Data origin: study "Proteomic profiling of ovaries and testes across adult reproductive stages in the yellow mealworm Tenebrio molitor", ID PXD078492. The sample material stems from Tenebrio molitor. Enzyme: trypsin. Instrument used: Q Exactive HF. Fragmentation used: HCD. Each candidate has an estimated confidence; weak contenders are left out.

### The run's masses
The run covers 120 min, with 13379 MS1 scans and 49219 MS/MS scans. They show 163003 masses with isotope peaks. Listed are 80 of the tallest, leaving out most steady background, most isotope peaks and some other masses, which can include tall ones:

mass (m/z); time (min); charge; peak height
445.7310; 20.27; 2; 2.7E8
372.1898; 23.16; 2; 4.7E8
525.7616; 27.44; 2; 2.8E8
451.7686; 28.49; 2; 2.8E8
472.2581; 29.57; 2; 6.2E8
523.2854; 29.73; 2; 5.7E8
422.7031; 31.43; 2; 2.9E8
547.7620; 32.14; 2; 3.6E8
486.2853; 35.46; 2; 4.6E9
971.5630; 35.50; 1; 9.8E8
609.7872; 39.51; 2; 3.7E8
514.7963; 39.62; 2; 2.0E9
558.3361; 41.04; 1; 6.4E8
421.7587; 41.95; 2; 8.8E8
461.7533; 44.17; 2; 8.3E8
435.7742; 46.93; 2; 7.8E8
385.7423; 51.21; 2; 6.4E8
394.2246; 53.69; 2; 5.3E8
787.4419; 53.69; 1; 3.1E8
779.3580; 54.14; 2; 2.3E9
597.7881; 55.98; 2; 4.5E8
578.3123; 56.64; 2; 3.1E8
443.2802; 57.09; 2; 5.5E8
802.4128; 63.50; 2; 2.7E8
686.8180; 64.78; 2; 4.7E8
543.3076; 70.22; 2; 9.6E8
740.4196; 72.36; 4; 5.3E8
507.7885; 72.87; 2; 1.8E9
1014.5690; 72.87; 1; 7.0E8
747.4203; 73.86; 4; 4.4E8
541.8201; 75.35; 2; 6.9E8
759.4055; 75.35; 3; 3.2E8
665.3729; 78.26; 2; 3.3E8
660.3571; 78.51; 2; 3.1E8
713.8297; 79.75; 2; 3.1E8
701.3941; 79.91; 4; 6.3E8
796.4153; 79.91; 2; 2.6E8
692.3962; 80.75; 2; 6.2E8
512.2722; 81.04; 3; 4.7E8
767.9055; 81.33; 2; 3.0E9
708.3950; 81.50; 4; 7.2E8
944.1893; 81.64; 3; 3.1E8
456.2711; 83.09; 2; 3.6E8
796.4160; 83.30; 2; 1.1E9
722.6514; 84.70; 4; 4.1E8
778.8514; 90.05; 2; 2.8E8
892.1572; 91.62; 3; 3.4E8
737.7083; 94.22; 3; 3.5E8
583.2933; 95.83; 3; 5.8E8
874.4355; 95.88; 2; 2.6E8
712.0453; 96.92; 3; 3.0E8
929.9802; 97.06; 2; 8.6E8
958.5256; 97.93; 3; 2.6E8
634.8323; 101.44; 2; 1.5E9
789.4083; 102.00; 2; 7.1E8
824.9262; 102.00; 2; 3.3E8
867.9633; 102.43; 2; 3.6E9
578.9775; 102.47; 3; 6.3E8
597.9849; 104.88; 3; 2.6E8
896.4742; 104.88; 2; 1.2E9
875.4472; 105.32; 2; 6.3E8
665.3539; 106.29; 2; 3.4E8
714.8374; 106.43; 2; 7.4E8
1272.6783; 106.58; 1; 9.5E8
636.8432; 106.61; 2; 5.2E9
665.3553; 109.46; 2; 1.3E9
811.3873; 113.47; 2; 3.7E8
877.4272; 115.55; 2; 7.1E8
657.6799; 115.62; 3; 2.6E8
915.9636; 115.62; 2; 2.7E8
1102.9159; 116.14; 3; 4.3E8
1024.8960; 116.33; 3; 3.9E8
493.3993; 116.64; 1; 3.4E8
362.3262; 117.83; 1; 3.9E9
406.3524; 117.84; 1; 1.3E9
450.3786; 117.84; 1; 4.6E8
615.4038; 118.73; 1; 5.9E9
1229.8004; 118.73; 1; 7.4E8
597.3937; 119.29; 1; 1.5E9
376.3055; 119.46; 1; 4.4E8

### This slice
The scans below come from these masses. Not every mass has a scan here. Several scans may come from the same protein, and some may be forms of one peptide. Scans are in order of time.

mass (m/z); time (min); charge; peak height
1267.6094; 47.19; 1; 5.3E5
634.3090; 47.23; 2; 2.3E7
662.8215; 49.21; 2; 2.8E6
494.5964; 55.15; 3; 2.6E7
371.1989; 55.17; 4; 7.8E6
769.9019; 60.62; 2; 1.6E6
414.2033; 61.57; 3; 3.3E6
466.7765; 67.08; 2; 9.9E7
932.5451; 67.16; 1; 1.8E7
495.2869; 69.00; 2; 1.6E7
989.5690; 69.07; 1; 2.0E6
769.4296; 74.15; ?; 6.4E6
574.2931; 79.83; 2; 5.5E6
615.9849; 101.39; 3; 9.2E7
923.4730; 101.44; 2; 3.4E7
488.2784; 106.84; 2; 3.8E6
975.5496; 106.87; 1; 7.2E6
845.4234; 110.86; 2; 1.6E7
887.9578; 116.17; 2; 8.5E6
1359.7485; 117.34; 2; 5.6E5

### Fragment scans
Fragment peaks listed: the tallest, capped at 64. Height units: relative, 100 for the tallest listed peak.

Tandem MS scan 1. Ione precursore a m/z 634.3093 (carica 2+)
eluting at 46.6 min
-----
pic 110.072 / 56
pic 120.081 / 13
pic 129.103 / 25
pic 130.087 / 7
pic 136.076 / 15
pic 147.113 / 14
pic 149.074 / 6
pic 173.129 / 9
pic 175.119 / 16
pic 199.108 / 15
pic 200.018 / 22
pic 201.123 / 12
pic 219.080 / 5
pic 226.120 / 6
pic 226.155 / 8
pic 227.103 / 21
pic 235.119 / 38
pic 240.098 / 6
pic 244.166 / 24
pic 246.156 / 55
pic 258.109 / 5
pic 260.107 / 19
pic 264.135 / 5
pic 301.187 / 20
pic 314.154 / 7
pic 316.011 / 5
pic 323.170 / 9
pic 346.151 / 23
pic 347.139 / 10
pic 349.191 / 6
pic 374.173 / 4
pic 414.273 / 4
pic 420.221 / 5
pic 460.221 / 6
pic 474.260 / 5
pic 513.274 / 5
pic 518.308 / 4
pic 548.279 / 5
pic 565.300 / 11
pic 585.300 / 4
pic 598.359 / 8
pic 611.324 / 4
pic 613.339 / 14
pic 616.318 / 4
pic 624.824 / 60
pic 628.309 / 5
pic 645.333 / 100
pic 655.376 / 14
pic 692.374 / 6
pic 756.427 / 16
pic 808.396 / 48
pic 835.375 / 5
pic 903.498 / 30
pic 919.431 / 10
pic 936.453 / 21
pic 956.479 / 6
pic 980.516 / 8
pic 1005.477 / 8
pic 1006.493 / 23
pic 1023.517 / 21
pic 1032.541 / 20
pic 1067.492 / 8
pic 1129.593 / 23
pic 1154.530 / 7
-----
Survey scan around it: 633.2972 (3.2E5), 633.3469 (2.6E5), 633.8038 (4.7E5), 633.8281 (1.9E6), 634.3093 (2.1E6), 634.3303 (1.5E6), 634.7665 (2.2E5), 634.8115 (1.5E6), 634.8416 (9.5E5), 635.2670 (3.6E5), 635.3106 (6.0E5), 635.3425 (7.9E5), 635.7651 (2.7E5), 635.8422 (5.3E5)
Sequence: LSMQYPQSTGR (0.99)
From: 1-Cys peroxiredoxin (GEV33_013510, A0A8J6H714)
Peaks accounted for:
175.119,y1
420.221,y4
548.279,y5
645.333,y6
323.170,y6(2+)
808.396,y7
936.453,y8
1067.492,y9
1154.530,y10
201.123,b2
460.221,b4
628.309,y6-17
919.431,y8-17
314.154,b3-18
173.129,a2
347.139,int. SMQ
136.076,Imm-Y
Apparently also in the isolation window: HPEFTGPSLGPK, charge 2, m/z 633.83; its peaks: y1 147.113, b2 235.119, y2 244.166, y3 301.187, y4 414.273, y6 598.359, y7 655.376, y8 756.427, y9 903.498, y10 1032.541, y11 1129.593

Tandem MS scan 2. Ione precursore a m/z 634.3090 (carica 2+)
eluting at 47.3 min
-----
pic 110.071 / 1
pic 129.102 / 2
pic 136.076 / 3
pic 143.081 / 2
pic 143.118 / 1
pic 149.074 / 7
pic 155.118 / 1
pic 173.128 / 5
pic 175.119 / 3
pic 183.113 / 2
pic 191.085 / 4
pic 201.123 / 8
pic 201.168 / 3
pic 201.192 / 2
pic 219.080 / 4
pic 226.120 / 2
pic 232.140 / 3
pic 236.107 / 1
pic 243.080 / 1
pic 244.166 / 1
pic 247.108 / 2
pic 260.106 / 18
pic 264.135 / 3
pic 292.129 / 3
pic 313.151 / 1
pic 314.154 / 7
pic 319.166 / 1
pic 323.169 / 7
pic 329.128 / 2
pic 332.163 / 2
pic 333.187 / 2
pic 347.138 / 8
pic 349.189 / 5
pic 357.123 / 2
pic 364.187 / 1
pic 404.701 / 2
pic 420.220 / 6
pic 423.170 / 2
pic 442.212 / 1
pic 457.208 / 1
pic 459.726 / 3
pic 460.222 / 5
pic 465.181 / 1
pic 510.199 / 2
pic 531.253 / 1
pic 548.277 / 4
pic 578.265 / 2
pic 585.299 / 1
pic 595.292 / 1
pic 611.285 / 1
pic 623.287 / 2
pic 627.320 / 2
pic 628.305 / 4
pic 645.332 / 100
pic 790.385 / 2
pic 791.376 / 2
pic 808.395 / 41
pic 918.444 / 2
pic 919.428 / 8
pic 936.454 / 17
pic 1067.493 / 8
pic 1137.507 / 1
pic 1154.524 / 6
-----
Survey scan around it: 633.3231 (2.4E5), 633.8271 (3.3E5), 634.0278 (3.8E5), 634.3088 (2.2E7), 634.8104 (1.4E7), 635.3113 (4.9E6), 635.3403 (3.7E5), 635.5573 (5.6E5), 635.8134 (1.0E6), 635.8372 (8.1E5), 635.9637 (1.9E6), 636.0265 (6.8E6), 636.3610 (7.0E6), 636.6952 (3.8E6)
The same precursor as scan 1. Shared peaks include scan 1's y4, y5, y6, y6(2+), y7, y8, y9 and y10.
Sequence: LSMQYPQSTGR (0.99)
From: 1-Cys peroxiredoxin (GEV33_013510, A0A8J6H714)
Peaks accounted for:
175.119,y1
232.140,y2
333.187,y3
420.220,y4
548.277,y5
645.332,y6
323.169,y6(2+)
808.395,y7
404.701,y7(2+)
936.454,y8
1067.493,y9
1154.524,y10
201.123,b2
332.163,b3
460.222,b4
623.287,b5
531.253,y5-17
627.320,y6-18
628.305,y6-17
790.385,y7-18
791.376,y7-17
918.444,y8-18
919.428,y8-17
459.726,y8-18(2+)
1137.507,y10-17
183.113,b2-18
314.154,b3-18
442.212,b4-18
173.128,a2
595.292,a5
191.085,int. SM-28
219.080,int. SM
226.120,int. PQ
260.106,int. MQ
264.135,int. QY-28
292.129,int. QY
313.151,int. PQS
329.128,int. SMQ-18
347.138,int. SMQ
423.170,int. MQY
510.199,int. SMQY
136.076,Imm-Y

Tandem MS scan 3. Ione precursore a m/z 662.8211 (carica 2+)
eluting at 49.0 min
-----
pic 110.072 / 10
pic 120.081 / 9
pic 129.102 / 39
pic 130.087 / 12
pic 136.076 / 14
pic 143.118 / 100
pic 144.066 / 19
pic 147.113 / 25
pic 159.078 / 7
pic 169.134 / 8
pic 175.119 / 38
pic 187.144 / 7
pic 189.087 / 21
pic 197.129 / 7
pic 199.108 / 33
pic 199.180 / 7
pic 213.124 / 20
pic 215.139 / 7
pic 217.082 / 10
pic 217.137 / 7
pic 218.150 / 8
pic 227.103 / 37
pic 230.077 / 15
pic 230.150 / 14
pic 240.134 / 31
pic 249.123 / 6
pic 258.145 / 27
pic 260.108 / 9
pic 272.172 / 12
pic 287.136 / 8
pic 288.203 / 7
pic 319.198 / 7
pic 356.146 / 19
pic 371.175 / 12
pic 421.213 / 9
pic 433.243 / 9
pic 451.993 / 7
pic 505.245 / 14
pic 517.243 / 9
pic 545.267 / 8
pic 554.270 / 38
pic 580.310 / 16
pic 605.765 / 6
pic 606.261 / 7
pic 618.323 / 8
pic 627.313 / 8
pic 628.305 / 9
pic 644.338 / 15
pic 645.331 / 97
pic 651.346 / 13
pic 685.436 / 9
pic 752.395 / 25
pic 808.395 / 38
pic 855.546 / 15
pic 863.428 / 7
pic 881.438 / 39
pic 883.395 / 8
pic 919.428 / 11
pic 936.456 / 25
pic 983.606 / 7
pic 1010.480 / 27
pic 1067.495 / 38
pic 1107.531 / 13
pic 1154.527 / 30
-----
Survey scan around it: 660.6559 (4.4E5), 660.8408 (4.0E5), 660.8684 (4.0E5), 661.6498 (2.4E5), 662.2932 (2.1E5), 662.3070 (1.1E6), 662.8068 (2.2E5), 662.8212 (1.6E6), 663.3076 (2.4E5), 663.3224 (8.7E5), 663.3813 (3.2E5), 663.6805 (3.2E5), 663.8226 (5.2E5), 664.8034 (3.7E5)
Compared with scan 1, the neutral mass is about 57.02 Da heavier. Recurring here: scan 1's y1, y6, y7, y8, y9 and y10. Moved by the same mass: scan 1's b2 to 258.145, b4 to 517.243.
Sequence: (+57.02)-LSMQYPQSTGR (0.85) or other (0.15)
From: 1-Cys peroxiredoxin (GEV33_013510, A0A8J6H714)
Peaks accounted for:
175.119,y1
645.331,y6
808.395,y7
936.456,y8
1067.495,y9
1154.527,y10
258.145,b2
517.243,b4
628.305,y6-17
919.428,y8-17
240.134,b2-18
371.175,b3-18
143.118,a1
230.150,a2
159.078,int. TG
189.087,int. ST
260.108,int. MQ
136.076,Imm-Y

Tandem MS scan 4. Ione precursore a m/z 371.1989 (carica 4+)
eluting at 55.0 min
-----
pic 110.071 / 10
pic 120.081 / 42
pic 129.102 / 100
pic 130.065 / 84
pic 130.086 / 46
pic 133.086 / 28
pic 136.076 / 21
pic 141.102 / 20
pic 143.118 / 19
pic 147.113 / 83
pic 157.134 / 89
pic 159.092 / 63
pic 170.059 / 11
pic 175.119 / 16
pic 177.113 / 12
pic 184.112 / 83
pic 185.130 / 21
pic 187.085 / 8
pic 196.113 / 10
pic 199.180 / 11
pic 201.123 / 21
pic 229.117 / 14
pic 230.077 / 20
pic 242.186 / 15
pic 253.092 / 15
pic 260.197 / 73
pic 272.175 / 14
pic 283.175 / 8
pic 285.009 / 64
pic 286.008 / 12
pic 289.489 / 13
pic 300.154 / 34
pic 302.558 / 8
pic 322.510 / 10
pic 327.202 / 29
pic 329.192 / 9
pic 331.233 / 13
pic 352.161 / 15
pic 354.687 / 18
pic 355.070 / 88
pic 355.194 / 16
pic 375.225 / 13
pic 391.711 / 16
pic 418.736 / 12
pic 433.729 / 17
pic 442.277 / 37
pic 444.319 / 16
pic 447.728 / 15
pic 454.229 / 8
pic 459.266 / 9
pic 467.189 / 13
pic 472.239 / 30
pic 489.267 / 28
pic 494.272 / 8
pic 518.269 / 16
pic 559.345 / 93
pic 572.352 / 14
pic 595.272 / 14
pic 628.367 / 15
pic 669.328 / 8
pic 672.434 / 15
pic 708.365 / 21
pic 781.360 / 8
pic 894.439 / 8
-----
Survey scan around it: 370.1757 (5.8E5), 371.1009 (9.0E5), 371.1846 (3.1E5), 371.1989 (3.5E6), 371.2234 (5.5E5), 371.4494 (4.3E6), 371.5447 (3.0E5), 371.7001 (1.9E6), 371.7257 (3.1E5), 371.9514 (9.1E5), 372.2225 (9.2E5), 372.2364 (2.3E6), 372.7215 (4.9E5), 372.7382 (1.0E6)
Sequence: LKDHVDWVNDIK (0.99)
From: 1-Cys peroxiredoxin (GEV33_013510, A0A8J6H714)
Peaks accounted for:
147.113,y1
260.197,y2
375.225,y3
489.267,y4
242.186,b2
494.272,b4
708.365,b6
354.687,b6(2+)
894.439,b7
447.728,b7(2+)
129.102,y1-18
130.086,y1-17
472.239,y4-17
352.161,int. DHV
467.189,int. DHVD
110.071,Imm-H
159.092,Imm-W

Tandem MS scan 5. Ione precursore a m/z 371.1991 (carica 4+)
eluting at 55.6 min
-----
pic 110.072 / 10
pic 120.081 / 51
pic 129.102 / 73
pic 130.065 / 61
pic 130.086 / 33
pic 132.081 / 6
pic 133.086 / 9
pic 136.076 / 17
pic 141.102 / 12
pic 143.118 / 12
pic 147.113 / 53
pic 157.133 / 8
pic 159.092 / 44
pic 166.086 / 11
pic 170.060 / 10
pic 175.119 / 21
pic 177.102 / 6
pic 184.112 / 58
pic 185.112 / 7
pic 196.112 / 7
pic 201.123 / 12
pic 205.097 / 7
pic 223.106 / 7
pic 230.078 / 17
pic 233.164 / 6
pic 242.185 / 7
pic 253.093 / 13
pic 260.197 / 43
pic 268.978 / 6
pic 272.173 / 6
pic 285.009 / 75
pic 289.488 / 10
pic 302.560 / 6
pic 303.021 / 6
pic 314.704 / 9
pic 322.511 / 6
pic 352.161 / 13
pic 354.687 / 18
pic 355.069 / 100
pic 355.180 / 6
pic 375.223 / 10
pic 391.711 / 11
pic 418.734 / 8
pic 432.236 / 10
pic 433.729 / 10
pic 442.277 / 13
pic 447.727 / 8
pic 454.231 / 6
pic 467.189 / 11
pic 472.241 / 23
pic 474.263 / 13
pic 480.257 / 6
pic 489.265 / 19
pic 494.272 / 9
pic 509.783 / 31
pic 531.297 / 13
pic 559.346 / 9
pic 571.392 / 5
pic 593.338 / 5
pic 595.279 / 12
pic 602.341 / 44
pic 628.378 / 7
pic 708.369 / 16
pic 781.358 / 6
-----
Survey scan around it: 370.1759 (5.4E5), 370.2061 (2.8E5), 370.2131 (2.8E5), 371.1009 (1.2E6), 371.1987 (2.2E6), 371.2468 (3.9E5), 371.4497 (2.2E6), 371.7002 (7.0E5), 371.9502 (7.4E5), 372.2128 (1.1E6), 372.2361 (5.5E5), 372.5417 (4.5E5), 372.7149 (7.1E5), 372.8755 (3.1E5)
The same precursor as scan 4. The peaks in common include scan 4's b4, b6, b6(2+), b7(2+), y1, y2, y3 and y4.
Sequence: LKDHVDWVNDIK (0.99)
From: 1-Cys peroxiredoxin (GEV33_013510, A0A8J6H714)
Peaks accounted for:
147.113,y1
260.197,y2
375.223,y3
489.265,y4
242.185,b2
494.272,b4
593.338,b5
708.369,b6
354.687,b6(2+)
447.727,b7(2+)
129.102,y1-18
130.086,y1-17
472.241,y4-17
352.161,int. DHV
467.189,int. DHVD
480.257,int. KDHV
110.072,Imm-H
159.092,Imm-W

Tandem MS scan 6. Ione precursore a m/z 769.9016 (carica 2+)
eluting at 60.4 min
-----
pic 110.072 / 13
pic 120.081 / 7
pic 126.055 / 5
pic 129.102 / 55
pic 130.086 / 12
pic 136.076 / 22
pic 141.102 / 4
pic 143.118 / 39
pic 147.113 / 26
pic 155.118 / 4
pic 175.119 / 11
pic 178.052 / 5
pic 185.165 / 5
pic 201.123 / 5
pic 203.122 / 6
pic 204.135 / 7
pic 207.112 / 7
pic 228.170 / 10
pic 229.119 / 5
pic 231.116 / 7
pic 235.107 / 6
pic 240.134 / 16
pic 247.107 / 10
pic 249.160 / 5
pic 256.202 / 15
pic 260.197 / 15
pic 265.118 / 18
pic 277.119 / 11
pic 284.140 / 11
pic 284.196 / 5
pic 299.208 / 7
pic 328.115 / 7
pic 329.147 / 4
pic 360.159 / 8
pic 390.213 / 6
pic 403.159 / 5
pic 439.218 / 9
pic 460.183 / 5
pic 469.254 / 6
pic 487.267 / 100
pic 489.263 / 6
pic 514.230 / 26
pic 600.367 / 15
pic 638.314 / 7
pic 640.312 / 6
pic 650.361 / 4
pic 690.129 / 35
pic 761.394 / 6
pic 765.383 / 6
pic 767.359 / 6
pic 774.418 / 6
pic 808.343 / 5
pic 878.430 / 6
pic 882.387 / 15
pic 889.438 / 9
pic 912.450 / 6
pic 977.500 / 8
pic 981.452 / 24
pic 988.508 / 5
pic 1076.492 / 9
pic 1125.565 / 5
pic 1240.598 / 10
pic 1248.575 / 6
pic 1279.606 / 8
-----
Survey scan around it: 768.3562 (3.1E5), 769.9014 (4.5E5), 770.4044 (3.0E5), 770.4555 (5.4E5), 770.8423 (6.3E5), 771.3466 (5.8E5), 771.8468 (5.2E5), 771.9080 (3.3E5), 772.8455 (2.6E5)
Relative to scan 5, this peptide measures about 57.02 Da heavier. Shared peaks include that scan's y1, y2 and y4. Moved by the same mass: scan 5's b2 to 299.208, b5 to 650.361, b6 to 765.383.
Sequence: (+57.02)-LKDHVDWVNDIK (0.60) or LK(+57.02)DHVDWVNDIK (0.10) or other (0.30)
From: 1-Cys peroxiredoxin (GEV33_013510, A0A8J6H714), if the peptide is right
Fragments explained for the leading candidate:
147.113,y1
260.197,y2
489.263,y4
774.418,y6
889.438,y7
988.508,y8
1125.565,y9
1240.598,y10
299.208,b2
650.361,b5
765.383,b6
1279.606,b10
640.312,b10(2+)
129.102,y1-18
130.086,y1-17
143.118,a1
761.394,parent-17(2+)
329.147,int. VND
110.072,Imm-H

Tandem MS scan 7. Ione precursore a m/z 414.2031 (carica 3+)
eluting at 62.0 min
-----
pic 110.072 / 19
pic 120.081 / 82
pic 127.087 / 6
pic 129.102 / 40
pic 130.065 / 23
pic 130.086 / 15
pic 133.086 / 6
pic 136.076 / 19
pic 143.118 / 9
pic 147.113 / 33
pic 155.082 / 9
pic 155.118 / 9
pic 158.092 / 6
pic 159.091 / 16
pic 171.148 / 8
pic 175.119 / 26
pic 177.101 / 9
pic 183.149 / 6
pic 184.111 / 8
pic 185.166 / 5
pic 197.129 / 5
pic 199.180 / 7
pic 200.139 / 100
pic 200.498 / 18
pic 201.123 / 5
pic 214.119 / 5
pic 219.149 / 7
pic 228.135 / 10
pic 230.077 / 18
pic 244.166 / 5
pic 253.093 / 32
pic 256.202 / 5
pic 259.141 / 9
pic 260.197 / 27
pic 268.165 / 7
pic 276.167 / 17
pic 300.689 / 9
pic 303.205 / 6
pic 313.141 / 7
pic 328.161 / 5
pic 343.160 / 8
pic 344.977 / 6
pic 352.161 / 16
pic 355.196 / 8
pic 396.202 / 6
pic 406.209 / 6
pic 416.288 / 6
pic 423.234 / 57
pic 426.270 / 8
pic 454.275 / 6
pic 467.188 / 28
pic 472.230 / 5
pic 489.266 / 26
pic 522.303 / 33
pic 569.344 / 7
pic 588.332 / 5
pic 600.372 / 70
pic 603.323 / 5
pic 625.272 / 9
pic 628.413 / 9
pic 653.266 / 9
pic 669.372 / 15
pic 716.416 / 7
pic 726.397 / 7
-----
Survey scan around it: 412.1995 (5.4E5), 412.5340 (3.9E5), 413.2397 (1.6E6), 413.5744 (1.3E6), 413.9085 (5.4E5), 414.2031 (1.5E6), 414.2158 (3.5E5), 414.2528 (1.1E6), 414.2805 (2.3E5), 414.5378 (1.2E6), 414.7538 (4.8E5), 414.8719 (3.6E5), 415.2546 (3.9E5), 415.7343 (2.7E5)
Compared with scan 4, this peptide measures about 241.18 Da lighter. Recurring here: that scan's y1, y2 and y4. Shifted by that mass: scan 4's b4 to 253.093 (b2 here), b6 to 467.188 (b4 here), b7 to 653.266 (b5 here).
Sequence: DHVDWVNDIK (0.99)
From: 1-Cys peroxiredoxin (GEV33_013510, A0A8J6H714)
Peaks accounted for:
147.113,y1
260.197,y2
489.266,y4
588.332,y5
253.093,b2
352.161,b3
467.188,b4
653.266,b5
129.102,y1-18
130.086,y1-17
625.272,a5
343.160,int. NDI
110.072,Imm-H
159.091,Imm-W

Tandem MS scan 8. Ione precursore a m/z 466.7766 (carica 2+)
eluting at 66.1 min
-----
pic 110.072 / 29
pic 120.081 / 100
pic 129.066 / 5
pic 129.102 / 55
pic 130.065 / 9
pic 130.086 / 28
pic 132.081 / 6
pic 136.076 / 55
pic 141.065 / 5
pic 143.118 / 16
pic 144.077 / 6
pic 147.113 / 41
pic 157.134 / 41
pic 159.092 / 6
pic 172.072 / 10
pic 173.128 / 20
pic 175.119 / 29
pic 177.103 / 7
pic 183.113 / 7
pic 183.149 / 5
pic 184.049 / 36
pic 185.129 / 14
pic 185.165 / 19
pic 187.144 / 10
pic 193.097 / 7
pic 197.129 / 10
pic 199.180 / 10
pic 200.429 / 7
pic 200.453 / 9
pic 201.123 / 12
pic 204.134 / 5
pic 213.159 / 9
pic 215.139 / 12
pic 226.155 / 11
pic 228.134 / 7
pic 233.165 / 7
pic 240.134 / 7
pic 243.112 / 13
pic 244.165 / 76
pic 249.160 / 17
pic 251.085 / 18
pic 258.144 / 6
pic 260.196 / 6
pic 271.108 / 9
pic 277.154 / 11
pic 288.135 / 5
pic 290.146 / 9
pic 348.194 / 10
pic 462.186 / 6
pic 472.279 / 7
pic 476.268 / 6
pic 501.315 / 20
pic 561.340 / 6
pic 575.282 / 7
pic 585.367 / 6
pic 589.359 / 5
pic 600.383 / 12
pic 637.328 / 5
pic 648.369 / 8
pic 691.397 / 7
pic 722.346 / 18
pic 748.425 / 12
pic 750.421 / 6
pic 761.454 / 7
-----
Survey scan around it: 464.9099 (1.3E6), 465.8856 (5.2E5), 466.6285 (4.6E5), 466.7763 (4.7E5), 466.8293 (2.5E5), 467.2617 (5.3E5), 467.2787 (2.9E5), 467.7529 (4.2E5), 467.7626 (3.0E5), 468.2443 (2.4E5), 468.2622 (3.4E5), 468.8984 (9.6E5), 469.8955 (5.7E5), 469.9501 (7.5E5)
Sequence: ALYIIDPK (0.98)
From: 1-Cys peroxiredoxin (GEV33_013510, A0A8J6H714)
Peaks accounted for:
147.113,y1
244.165,y2
472.279,y4
585.367,y5
748.425,y6
185.129,b2
348.194,b3
129.102,y1-18
130.086,y1-17
226.155,y2-18
157.134,a2
136.076,Imm-Y

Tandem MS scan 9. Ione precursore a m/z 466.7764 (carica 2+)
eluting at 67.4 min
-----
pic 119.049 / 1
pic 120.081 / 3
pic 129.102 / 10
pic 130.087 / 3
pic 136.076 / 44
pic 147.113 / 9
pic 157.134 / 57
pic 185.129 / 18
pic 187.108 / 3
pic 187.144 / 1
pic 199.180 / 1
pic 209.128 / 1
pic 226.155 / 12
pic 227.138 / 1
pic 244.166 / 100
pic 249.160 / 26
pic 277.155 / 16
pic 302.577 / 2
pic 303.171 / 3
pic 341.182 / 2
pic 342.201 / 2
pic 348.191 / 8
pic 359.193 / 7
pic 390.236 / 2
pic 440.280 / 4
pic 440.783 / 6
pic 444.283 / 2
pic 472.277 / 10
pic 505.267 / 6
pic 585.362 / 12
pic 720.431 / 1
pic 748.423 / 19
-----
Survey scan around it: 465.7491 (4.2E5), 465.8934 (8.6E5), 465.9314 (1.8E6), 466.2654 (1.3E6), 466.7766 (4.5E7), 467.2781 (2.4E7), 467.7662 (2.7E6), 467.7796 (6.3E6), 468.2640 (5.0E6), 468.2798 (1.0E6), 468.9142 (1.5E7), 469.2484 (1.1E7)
The same precursor as scan 8. The peaks in common include scan 8's b2, b3, y1, y2, y4, y5 and y6.
Sequence: ALYIIDPK (0.99)
From: 1-Cys peroxiredoxin (GEV33_013510, A0A8J6H714)
Peaks accounted for:
147.113,y1
244.166,y2
359.193,y3
472.277,y4
585.362,y5
748.423,y6
185.129,b2
348.191,b3
129.102,y1-18
130.087,y1-17
226.155,y2-18
227.138,y2-17
341.182,y3-18
157.134,a2
249.160,int. LY-28
277.155,int. LY
342.201,int. IID
390.236,int. LYI
505.267,int. YIID
136.076,Imm-Y

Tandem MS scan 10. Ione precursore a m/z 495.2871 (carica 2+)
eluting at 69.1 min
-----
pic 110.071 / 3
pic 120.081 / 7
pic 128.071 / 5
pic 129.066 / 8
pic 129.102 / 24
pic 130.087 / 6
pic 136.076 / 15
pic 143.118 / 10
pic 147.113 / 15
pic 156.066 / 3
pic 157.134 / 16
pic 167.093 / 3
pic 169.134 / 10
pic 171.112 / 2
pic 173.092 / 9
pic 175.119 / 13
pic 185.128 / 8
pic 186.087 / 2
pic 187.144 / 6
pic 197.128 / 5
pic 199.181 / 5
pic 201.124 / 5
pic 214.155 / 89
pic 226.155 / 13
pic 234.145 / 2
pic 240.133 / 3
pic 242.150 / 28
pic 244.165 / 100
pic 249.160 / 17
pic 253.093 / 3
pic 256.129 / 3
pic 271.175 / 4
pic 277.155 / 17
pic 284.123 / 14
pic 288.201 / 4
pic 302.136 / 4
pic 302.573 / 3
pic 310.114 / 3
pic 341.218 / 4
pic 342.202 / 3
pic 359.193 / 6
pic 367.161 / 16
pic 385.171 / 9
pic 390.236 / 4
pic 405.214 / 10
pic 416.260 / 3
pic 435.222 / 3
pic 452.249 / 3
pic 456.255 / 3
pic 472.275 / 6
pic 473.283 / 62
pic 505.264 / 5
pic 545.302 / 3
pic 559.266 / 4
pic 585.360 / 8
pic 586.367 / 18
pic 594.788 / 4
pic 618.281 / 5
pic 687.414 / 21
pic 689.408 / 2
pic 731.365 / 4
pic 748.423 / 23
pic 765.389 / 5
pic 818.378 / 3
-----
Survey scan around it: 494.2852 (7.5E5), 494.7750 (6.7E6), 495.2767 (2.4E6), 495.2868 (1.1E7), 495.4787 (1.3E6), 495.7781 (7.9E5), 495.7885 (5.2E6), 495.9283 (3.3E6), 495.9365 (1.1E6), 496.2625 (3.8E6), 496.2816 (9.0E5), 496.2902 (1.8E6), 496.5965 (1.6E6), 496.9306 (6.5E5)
Relative to scan 8, the neutral mass is about 57.02 Da heavier. Shared peaks include that scan's y1, y2, y4, y5 and y6. Moved by the same mass: scan 8's b2 to 242.150, b3 to 405.214.
Sequence: (+57.02)-ALYIIDPK (0.85) or other (0.15)
From: 1-Cys peroxiredoxin (GEV33_013510, A0A8J6H714)
Peaks accounted for:
147.113,y1
244.165,y2
359.193,y3
472.275,y4
585.360,y5
748.423,y6
129.066,b1
242.150,b2
405.214,b3
129.102,y1-18
130.087,y1-17
226.155,y2-18
214.155,a2
249.160,int. LY-28
277.155,int. LY
342.202,int. IID
390.236,int. LYI
505.264,int. YIID
136.076,Imm-Y

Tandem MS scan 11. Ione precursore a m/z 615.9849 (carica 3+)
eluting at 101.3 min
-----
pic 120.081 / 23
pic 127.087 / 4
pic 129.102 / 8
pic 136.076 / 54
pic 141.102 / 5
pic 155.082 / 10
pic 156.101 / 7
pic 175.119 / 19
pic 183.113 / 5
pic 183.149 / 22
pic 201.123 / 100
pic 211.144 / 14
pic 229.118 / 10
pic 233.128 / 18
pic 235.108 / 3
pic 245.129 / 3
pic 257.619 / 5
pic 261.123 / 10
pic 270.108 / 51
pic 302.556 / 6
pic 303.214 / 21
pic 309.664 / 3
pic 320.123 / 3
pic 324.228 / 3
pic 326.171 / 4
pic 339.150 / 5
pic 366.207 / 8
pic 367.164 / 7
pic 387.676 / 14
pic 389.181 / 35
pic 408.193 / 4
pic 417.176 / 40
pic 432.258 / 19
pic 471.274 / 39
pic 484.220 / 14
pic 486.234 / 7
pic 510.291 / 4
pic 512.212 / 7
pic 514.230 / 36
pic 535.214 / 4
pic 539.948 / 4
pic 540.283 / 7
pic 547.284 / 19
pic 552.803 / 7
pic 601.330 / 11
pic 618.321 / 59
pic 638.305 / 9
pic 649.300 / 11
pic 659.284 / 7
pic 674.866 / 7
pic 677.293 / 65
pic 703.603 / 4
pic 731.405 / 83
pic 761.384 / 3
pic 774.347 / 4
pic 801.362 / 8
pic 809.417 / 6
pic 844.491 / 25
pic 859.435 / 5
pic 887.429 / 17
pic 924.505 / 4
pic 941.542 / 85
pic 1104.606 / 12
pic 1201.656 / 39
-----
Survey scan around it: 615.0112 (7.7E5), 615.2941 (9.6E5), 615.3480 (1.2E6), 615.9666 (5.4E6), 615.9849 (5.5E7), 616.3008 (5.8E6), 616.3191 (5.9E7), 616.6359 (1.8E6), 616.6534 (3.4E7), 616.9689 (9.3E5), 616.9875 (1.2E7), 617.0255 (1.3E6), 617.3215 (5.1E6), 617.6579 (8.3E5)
Sequence: DIPGDFPYPIIADEKR (0.99)
From: 1-Cys peroxiredoxin (GEV33_013510, A0A8J6H714)
Peaks accounted for:
175.119,y1
303.214,y2
432.258,y3
547.284,y4
618.321,y5
309.664,y5(2+)
731.405,y6
366.207,y6(2+)
844.491,y7
941.542,y8
471.274,y8(2+)
1104.606,y9
552.803,y9(2+)
1201.656,y10
601.330,y10(2+)
674.866,y11(2+)
809.417,y14(2+)
539.948,y14(3+)
229.118,b2
326.171,b3
201.123,a2
127.087,int. PG-28
155.082,int. PG
183.149,int. IP-28
211.144,int. IP
233.128,int. PY-28
245.129,int. FP
261.123,int. PY
270.108,int. PGD
320.123,int. GDF
324.228,int. PII
408.193,int. FPY
417.176,int. PGDF
510.291,int. PIIAD
514.230,int. PGDFP
677.293,int. PGDFPY
120.081,Imm-F
136.076,Imm-Y
540.283,y14(3+) iso1

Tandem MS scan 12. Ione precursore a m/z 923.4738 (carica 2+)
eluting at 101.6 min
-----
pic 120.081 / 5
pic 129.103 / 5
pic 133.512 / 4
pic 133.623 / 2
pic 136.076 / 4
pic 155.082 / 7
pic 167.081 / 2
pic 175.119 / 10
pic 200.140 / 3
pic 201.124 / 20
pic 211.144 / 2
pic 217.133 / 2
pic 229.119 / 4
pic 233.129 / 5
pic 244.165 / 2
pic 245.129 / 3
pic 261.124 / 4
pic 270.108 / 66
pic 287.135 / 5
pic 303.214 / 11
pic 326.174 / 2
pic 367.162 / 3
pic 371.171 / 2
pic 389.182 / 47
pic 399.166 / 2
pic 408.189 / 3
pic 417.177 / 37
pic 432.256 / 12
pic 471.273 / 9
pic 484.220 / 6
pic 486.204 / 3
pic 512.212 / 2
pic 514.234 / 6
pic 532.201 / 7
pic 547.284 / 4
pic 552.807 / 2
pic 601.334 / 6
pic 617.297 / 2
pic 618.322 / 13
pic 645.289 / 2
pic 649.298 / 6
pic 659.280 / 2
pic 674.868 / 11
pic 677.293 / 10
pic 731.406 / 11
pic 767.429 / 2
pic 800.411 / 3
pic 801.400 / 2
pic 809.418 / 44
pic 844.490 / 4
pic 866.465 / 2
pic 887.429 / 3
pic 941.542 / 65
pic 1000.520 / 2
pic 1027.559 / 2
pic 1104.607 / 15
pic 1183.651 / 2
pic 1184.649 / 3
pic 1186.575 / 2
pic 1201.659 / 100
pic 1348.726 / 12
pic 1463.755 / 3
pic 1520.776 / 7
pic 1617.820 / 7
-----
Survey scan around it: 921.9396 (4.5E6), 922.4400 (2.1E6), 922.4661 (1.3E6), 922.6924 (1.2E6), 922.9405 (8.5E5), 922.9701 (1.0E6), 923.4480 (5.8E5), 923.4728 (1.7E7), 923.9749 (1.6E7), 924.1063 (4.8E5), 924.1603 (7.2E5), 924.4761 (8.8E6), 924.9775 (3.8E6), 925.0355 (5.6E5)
Same neutral mass as scan 11, in a different charge state and at about the same time. The peaks in common include that scan's y8, y8(2+), y9, y9(2+), y10, y10(2+), y11(2+) and y14(2+).
Sequence: DIPGDFPYPIIADEKR (0.99)
From: 1-Cys peroxiredoxin (GEV33_013510, A0A8J6H714)
Peaks accounted for:
175.119,y1
303.214,y2
432.256,y3
547.284,y4
618.322,y5
731.406,y6
844.490,y7
941.542,y8
471.273,y8(2+)
1104.607,y9
552.807,y9(2+)
1201.659,y10
601.334,y10(2+)
1348.726,y11
674.868,y11(2+)
1463.755,y12
1520.776,y13
1617.820,y14
809.418,y14(2+)
229.119,b2
326.174,b3
645.289,b6
1183.651,y10-18
800.411,y14-18(2+)
201.124,a2
617.297,a6
155.082,int. PG
211.144,int. IP
217.133,int. FP-28
233.129,int. PY-28
245.129,int. FP
261.124,int. PY
270.108,int. PGD
408.189,int. FPY
417.177,int. PGDF
514.234,int. PGDFP
677.293,int. PGDFPY
120.081,Imm-F
136.076,Imm-Y

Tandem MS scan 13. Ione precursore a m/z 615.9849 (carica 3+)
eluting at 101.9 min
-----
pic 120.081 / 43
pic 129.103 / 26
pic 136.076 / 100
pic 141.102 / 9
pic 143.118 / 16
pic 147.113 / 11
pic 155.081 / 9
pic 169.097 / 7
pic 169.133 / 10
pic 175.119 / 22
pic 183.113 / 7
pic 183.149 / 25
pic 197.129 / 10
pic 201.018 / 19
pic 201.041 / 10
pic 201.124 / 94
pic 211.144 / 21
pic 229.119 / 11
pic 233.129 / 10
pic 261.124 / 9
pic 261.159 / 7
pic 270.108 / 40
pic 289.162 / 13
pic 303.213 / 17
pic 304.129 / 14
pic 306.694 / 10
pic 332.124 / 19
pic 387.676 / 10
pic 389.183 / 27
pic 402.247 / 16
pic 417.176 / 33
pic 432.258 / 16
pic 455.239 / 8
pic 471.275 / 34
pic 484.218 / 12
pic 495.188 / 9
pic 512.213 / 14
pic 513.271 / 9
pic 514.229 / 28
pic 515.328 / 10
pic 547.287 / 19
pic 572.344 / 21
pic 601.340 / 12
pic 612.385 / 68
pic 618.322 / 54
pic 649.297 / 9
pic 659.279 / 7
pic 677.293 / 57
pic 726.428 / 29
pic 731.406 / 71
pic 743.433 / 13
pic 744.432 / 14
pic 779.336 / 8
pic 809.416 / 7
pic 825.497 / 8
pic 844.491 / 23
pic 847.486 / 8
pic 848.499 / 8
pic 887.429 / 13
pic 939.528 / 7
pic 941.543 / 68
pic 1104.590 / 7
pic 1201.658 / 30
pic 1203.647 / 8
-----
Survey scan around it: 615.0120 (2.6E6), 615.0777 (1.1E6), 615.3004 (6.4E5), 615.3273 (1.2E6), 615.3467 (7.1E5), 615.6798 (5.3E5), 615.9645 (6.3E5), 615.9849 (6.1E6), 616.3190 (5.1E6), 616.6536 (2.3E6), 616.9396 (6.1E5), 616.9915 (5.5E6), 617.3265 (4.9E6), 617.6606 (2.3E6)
The same precursor as scan 11. The peaks in common include that scan's y4, y5, y6, y7, y8, y8(2+), y10 and y14(2+).
Sequence: DIPGDFPYPIIADEKR (0.99)
From: 1-Cys peroxiredoxin (GEV33_013510, A0A8J6H714)
Peaks accounted for:
175.119,y1
303.213,y2
432.258,y3
547.287,y4
618.322,y5
731.406,y6
844.491,y7
941.543,y8
471.275,y8(2+)
1201.658,y10
809.416,y14(2+)
229.119,b2
201.124,a2
155.081,int. PG
183.149,int. IP-28
211.144,int. IP
233.129,int. PY-28
261.124,int. PY
270.108,int. PGD
417.176,int. PGDF
514.229,int. PGDFP
677.293,int. PGDFPY
120.081,Imm-F
136.076,Imm-Y

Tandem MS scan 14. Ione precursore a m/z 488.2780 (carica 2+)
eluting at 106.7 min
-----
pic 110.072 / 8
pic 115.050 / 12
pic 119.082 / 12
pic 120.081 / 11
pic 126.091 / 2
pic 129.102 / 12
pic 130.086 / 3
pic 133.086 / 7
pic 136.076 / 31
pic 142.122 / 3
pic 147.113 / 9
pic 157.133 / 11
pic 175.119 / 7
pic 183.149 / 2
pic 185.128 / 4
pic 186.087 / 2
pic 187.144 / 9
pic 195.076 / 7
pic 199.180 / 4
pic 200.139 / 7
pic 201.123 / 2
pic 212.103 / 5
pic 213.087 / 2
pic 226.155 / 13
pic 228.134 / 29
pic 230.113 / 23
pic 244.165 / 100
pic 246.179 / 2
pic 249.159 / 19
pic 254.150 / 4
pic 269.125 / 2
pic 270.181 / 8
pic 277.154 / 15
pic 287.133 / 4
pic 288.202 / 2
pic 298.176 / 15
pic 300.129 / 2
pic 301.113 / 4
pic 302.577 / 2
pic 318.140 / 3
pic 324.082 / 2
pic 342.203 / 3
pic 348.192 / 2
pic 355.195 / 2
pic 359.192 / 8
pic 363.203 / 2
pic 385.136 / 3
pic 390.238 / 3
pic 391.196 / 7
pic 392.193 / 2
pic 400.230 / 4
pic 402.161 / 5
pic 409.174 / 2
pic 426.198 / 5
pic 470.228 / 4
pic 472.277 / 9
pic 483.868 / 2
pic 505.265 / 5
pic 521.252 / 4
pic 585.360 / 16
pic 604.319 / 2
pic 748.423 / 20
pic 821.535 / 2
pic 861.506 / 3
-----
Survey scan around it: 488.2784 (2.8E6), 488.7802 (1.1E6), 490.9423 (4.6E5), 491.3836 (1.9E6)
Compared with scan 10, this peptide measures about 14.02 Da lighter. The peaks in common include that scan's y1, y2, y3, y4, y5 and y6. Moved by the same mass: that scan's b1 to 115.050, b2 to 228.134, b3 to 391.196.
Sequence: (+43.01)-ALYIIDPK (0.90)
From: 1-Cys peroxiredoxin (GEV33_013510, A0A8J6H714)
Peaks accounted for:
147.113,y1
244.165,y2
359.192,y3
472.277,y4
585.360,y5
748.423,y6
861.506,y7
115.050,b1
228.134,b2
391.196,b3
129.102,y1-18
130.086,y1-17
226.155,y2-18
200.139,a2
363.203,a3
213.087,int. DP
249.159,int. LY-28
277.154,int. LY
342.203,int. IID
390.238,int. LYI
505.265,int. YIID
136.076,Imm-Y

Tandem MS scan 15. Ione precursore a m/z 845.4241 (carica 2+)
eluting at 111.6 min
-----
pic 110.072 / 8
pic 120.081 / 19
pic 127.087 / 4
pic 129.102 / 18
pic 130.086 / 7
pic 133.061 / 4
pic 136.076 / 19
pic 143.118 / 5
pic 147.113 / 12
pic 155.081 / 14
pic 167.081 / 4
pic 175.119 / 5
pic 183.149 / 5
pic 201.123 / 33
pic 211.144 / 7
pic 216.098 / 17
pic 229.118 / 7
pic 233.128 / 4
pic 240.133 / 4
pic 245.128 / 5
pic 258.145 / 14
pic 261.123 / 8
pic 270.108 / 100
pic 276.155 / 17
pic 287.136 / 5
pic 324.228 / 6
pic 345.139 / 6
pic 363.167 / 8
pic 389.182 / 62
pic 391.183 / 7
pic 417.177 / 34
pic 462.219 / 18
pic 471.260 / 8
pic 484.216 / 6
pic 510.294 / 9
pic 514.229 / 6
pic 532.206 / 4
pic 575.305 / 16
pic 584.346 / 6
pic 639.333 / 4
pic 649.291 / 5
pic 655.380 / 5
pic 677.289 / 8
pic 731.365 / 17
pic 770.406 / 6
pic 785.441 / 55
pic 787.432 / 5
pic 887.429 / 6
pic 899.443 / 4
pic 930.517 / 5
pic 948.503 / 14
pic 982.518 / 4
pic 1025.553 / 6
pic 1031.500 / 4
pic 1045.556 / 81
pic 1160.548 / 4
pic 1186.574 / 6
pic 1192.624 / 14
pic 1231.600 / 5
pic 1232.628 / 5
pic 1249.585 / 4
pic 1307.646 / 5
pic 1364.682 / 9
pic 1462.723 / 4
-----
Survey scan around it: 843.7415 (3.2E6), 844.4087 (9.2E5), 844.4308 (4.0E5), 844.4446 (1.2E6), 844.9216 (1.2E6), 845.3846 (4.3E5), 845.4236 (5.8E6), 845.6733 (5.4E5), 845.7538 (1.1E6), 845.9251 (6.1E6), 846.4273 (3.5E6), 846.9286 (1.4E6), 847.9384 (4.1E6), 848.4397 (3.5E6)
Compared with scan 11, this peptide measures about 156.10 Da lighter. The peaks in common include that scan's b2. Moved by the same mass: scan 11's y2 to 147.113 (y1 here), y3 to 276.155 (y2 here), y4 to 391.183 (y3 here), y5 to 462.219 (y4 here), y6 to 575.305 (y5 here).
Sequence: DIPGDFPYPIIADEK (0.99)
From: 1-Cys peroxiredoxin (GEV33_013510, A0A8J6H714)
Peaks accounted for:
147.113,y1
276.155,y2
391.183,y3
462.219,y4
575.305,y5
785.441,y7
948.503,y8
1045.556,y9
1192.624,y10
1307.646,y11
1364.682,y12
731.365,y13(2+)
229.118,b2
129.102,y1-18
130.086,y1-17
258.145,y2-18
201.123,a2
127.087,int. PG-28
155.081,int. PG
183.149,int. IP-28
211.144,int. IP
233.128,int. PY-28
245.128,int. FP
261.123,int. PY
270.108,int. PGD
324.228,int. PII
417.177,int. PGDF
471.260,int. PYPI
510.294,int. PIIAD
514.229,int. PGDFP
584.346,int. PYPII
639.333,int. PIIADE
655.380,int. PYPIIA
677.289,int. PGDFPY
120.081,Imm-F
136.076,Imm-Y

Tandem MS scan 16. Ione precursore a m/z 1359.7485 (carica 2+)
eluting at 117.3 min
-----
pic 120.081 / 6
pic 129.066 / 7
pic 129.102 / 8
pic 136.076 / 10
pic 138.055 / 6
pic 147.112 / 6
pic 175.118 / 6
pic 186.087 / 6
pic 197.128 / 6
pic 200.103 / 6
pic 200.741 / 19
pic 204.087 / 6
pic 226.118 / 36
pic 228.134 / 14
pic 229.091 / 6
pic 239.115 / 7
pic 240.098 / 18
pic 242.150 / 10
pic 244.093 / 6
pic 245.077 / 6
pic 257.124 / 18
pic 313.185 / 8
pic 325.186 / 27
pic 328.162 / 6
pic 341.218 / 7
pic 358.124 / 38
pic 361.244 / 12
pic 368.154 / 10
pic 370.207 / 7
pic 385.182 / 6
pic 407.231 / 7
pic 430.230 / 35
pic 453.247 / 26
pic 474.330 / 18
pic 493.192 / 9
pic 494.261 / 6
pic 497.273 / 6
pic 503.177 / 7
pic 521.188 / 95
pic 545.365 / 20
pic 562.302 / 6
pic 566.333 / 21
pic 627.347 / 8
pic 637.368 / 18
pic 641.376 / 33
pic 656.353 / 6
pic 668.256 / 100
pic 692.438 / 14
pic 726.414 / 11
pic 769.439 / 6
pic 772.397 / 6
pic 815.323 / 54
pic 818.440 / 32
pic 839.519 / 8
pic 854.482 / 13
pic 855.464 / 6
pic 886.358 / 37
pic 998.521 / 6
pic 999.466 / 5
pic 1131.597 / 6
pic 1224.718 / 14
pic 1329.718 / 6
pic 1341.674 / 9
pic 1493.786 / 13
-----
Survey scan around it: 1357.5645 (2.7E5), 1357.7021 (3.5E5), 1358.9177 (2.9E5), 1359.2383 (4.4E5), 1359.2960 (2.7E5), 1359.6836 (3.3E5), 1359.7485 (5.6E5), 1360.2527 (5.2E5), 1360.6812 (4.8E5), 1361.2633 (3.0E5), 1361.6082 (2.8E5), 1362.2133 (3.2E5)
Sequence: no reliable match

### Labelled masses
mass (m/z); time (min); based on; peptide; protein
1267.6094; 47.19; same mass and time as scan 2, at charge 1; LSMQYPQSTGR; 1-Cys peroxiredoxin (A0A8J6H714)
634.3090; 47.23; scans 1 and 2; LSMQYPQSTGR; 1-Cys peroxiredoxin (A0A8J6H714)
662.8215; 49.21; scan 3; (+57.02)-LSMQYPQSTGR; 1-Cys peroxiredoxin (A0A8J6H714)
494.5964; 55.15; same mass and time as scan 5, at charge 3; LKDHVDWVNDIK; 1-Cys peroxiredoxin (A0A8J6H714)
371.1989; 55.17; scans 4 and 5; LKDHVDWVNDIK; 1-Cys peroxiredoxin (A0A8J6H714)
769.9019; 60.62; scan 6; (+57.02)-LKDHVDWVNDIK (uncertain); 1-Cys peroxiredoxin (A0A8J6H714), if the peptide is right
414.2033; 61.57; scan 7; DHVDWVNDIK; 1-Cys peroxiredoxin (A0A8J6H714)
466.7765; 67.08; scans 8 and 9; ALYIIDPK; 1-Cys peroxiredoxin (A0A8J6H714)
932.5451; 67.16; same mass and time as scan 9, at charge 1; ALYIIDPK; 1-Cys peroxiredoxin (A0A8J6H714)
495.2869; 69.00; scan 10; (+57.02)-ALYIIDPK; 1-Cys peroxiredoxin (A0A8J6H714)
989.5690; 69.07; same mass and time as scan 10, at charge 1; (+57.02)-ALYIIDPK; 1-Cys peroxiredoxin (A0A8J6H714)
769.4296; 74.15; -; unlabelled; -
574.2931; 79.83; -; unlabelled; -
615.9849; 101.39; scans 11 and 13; DIPGDFPYPIIADEKR; 1-Cys peroxiredoxin (A0A8J6H714)
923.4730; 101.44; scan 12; DIPGDFPYPIIADEKR; 1-Cys peroxiredoxin (A0A8J6H714)
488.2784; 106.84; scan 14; (+43.01)-ALYIIDPK; 1-Cys peroxiredoxin (A0A8J6H714)
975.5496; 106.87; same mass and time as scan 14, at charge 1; (+43.01)-ALYIIDPK; 1-Cys peroxiredoxin (A0A8J6H714)
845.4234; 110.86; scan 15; DIPGDFPYPIIADEK; 1-Cys peroxiredoxin (A0A8J6H714)
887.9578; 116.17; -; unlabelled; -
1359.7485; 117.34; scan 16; unlabelled; -

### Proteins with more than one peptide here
- Scans 1, 2, 3, 4, 5, 7, 8, 9, 10, 11, 12, 13, 14 and 15: 6 peptides of 1-Cys peroxiredoxin (GEV33_013510, A0A8J6H714). These scans cover residues 74-85, 90-105, 130-137 and 142-152 of its 224 residues. Scan 6 may belong here too.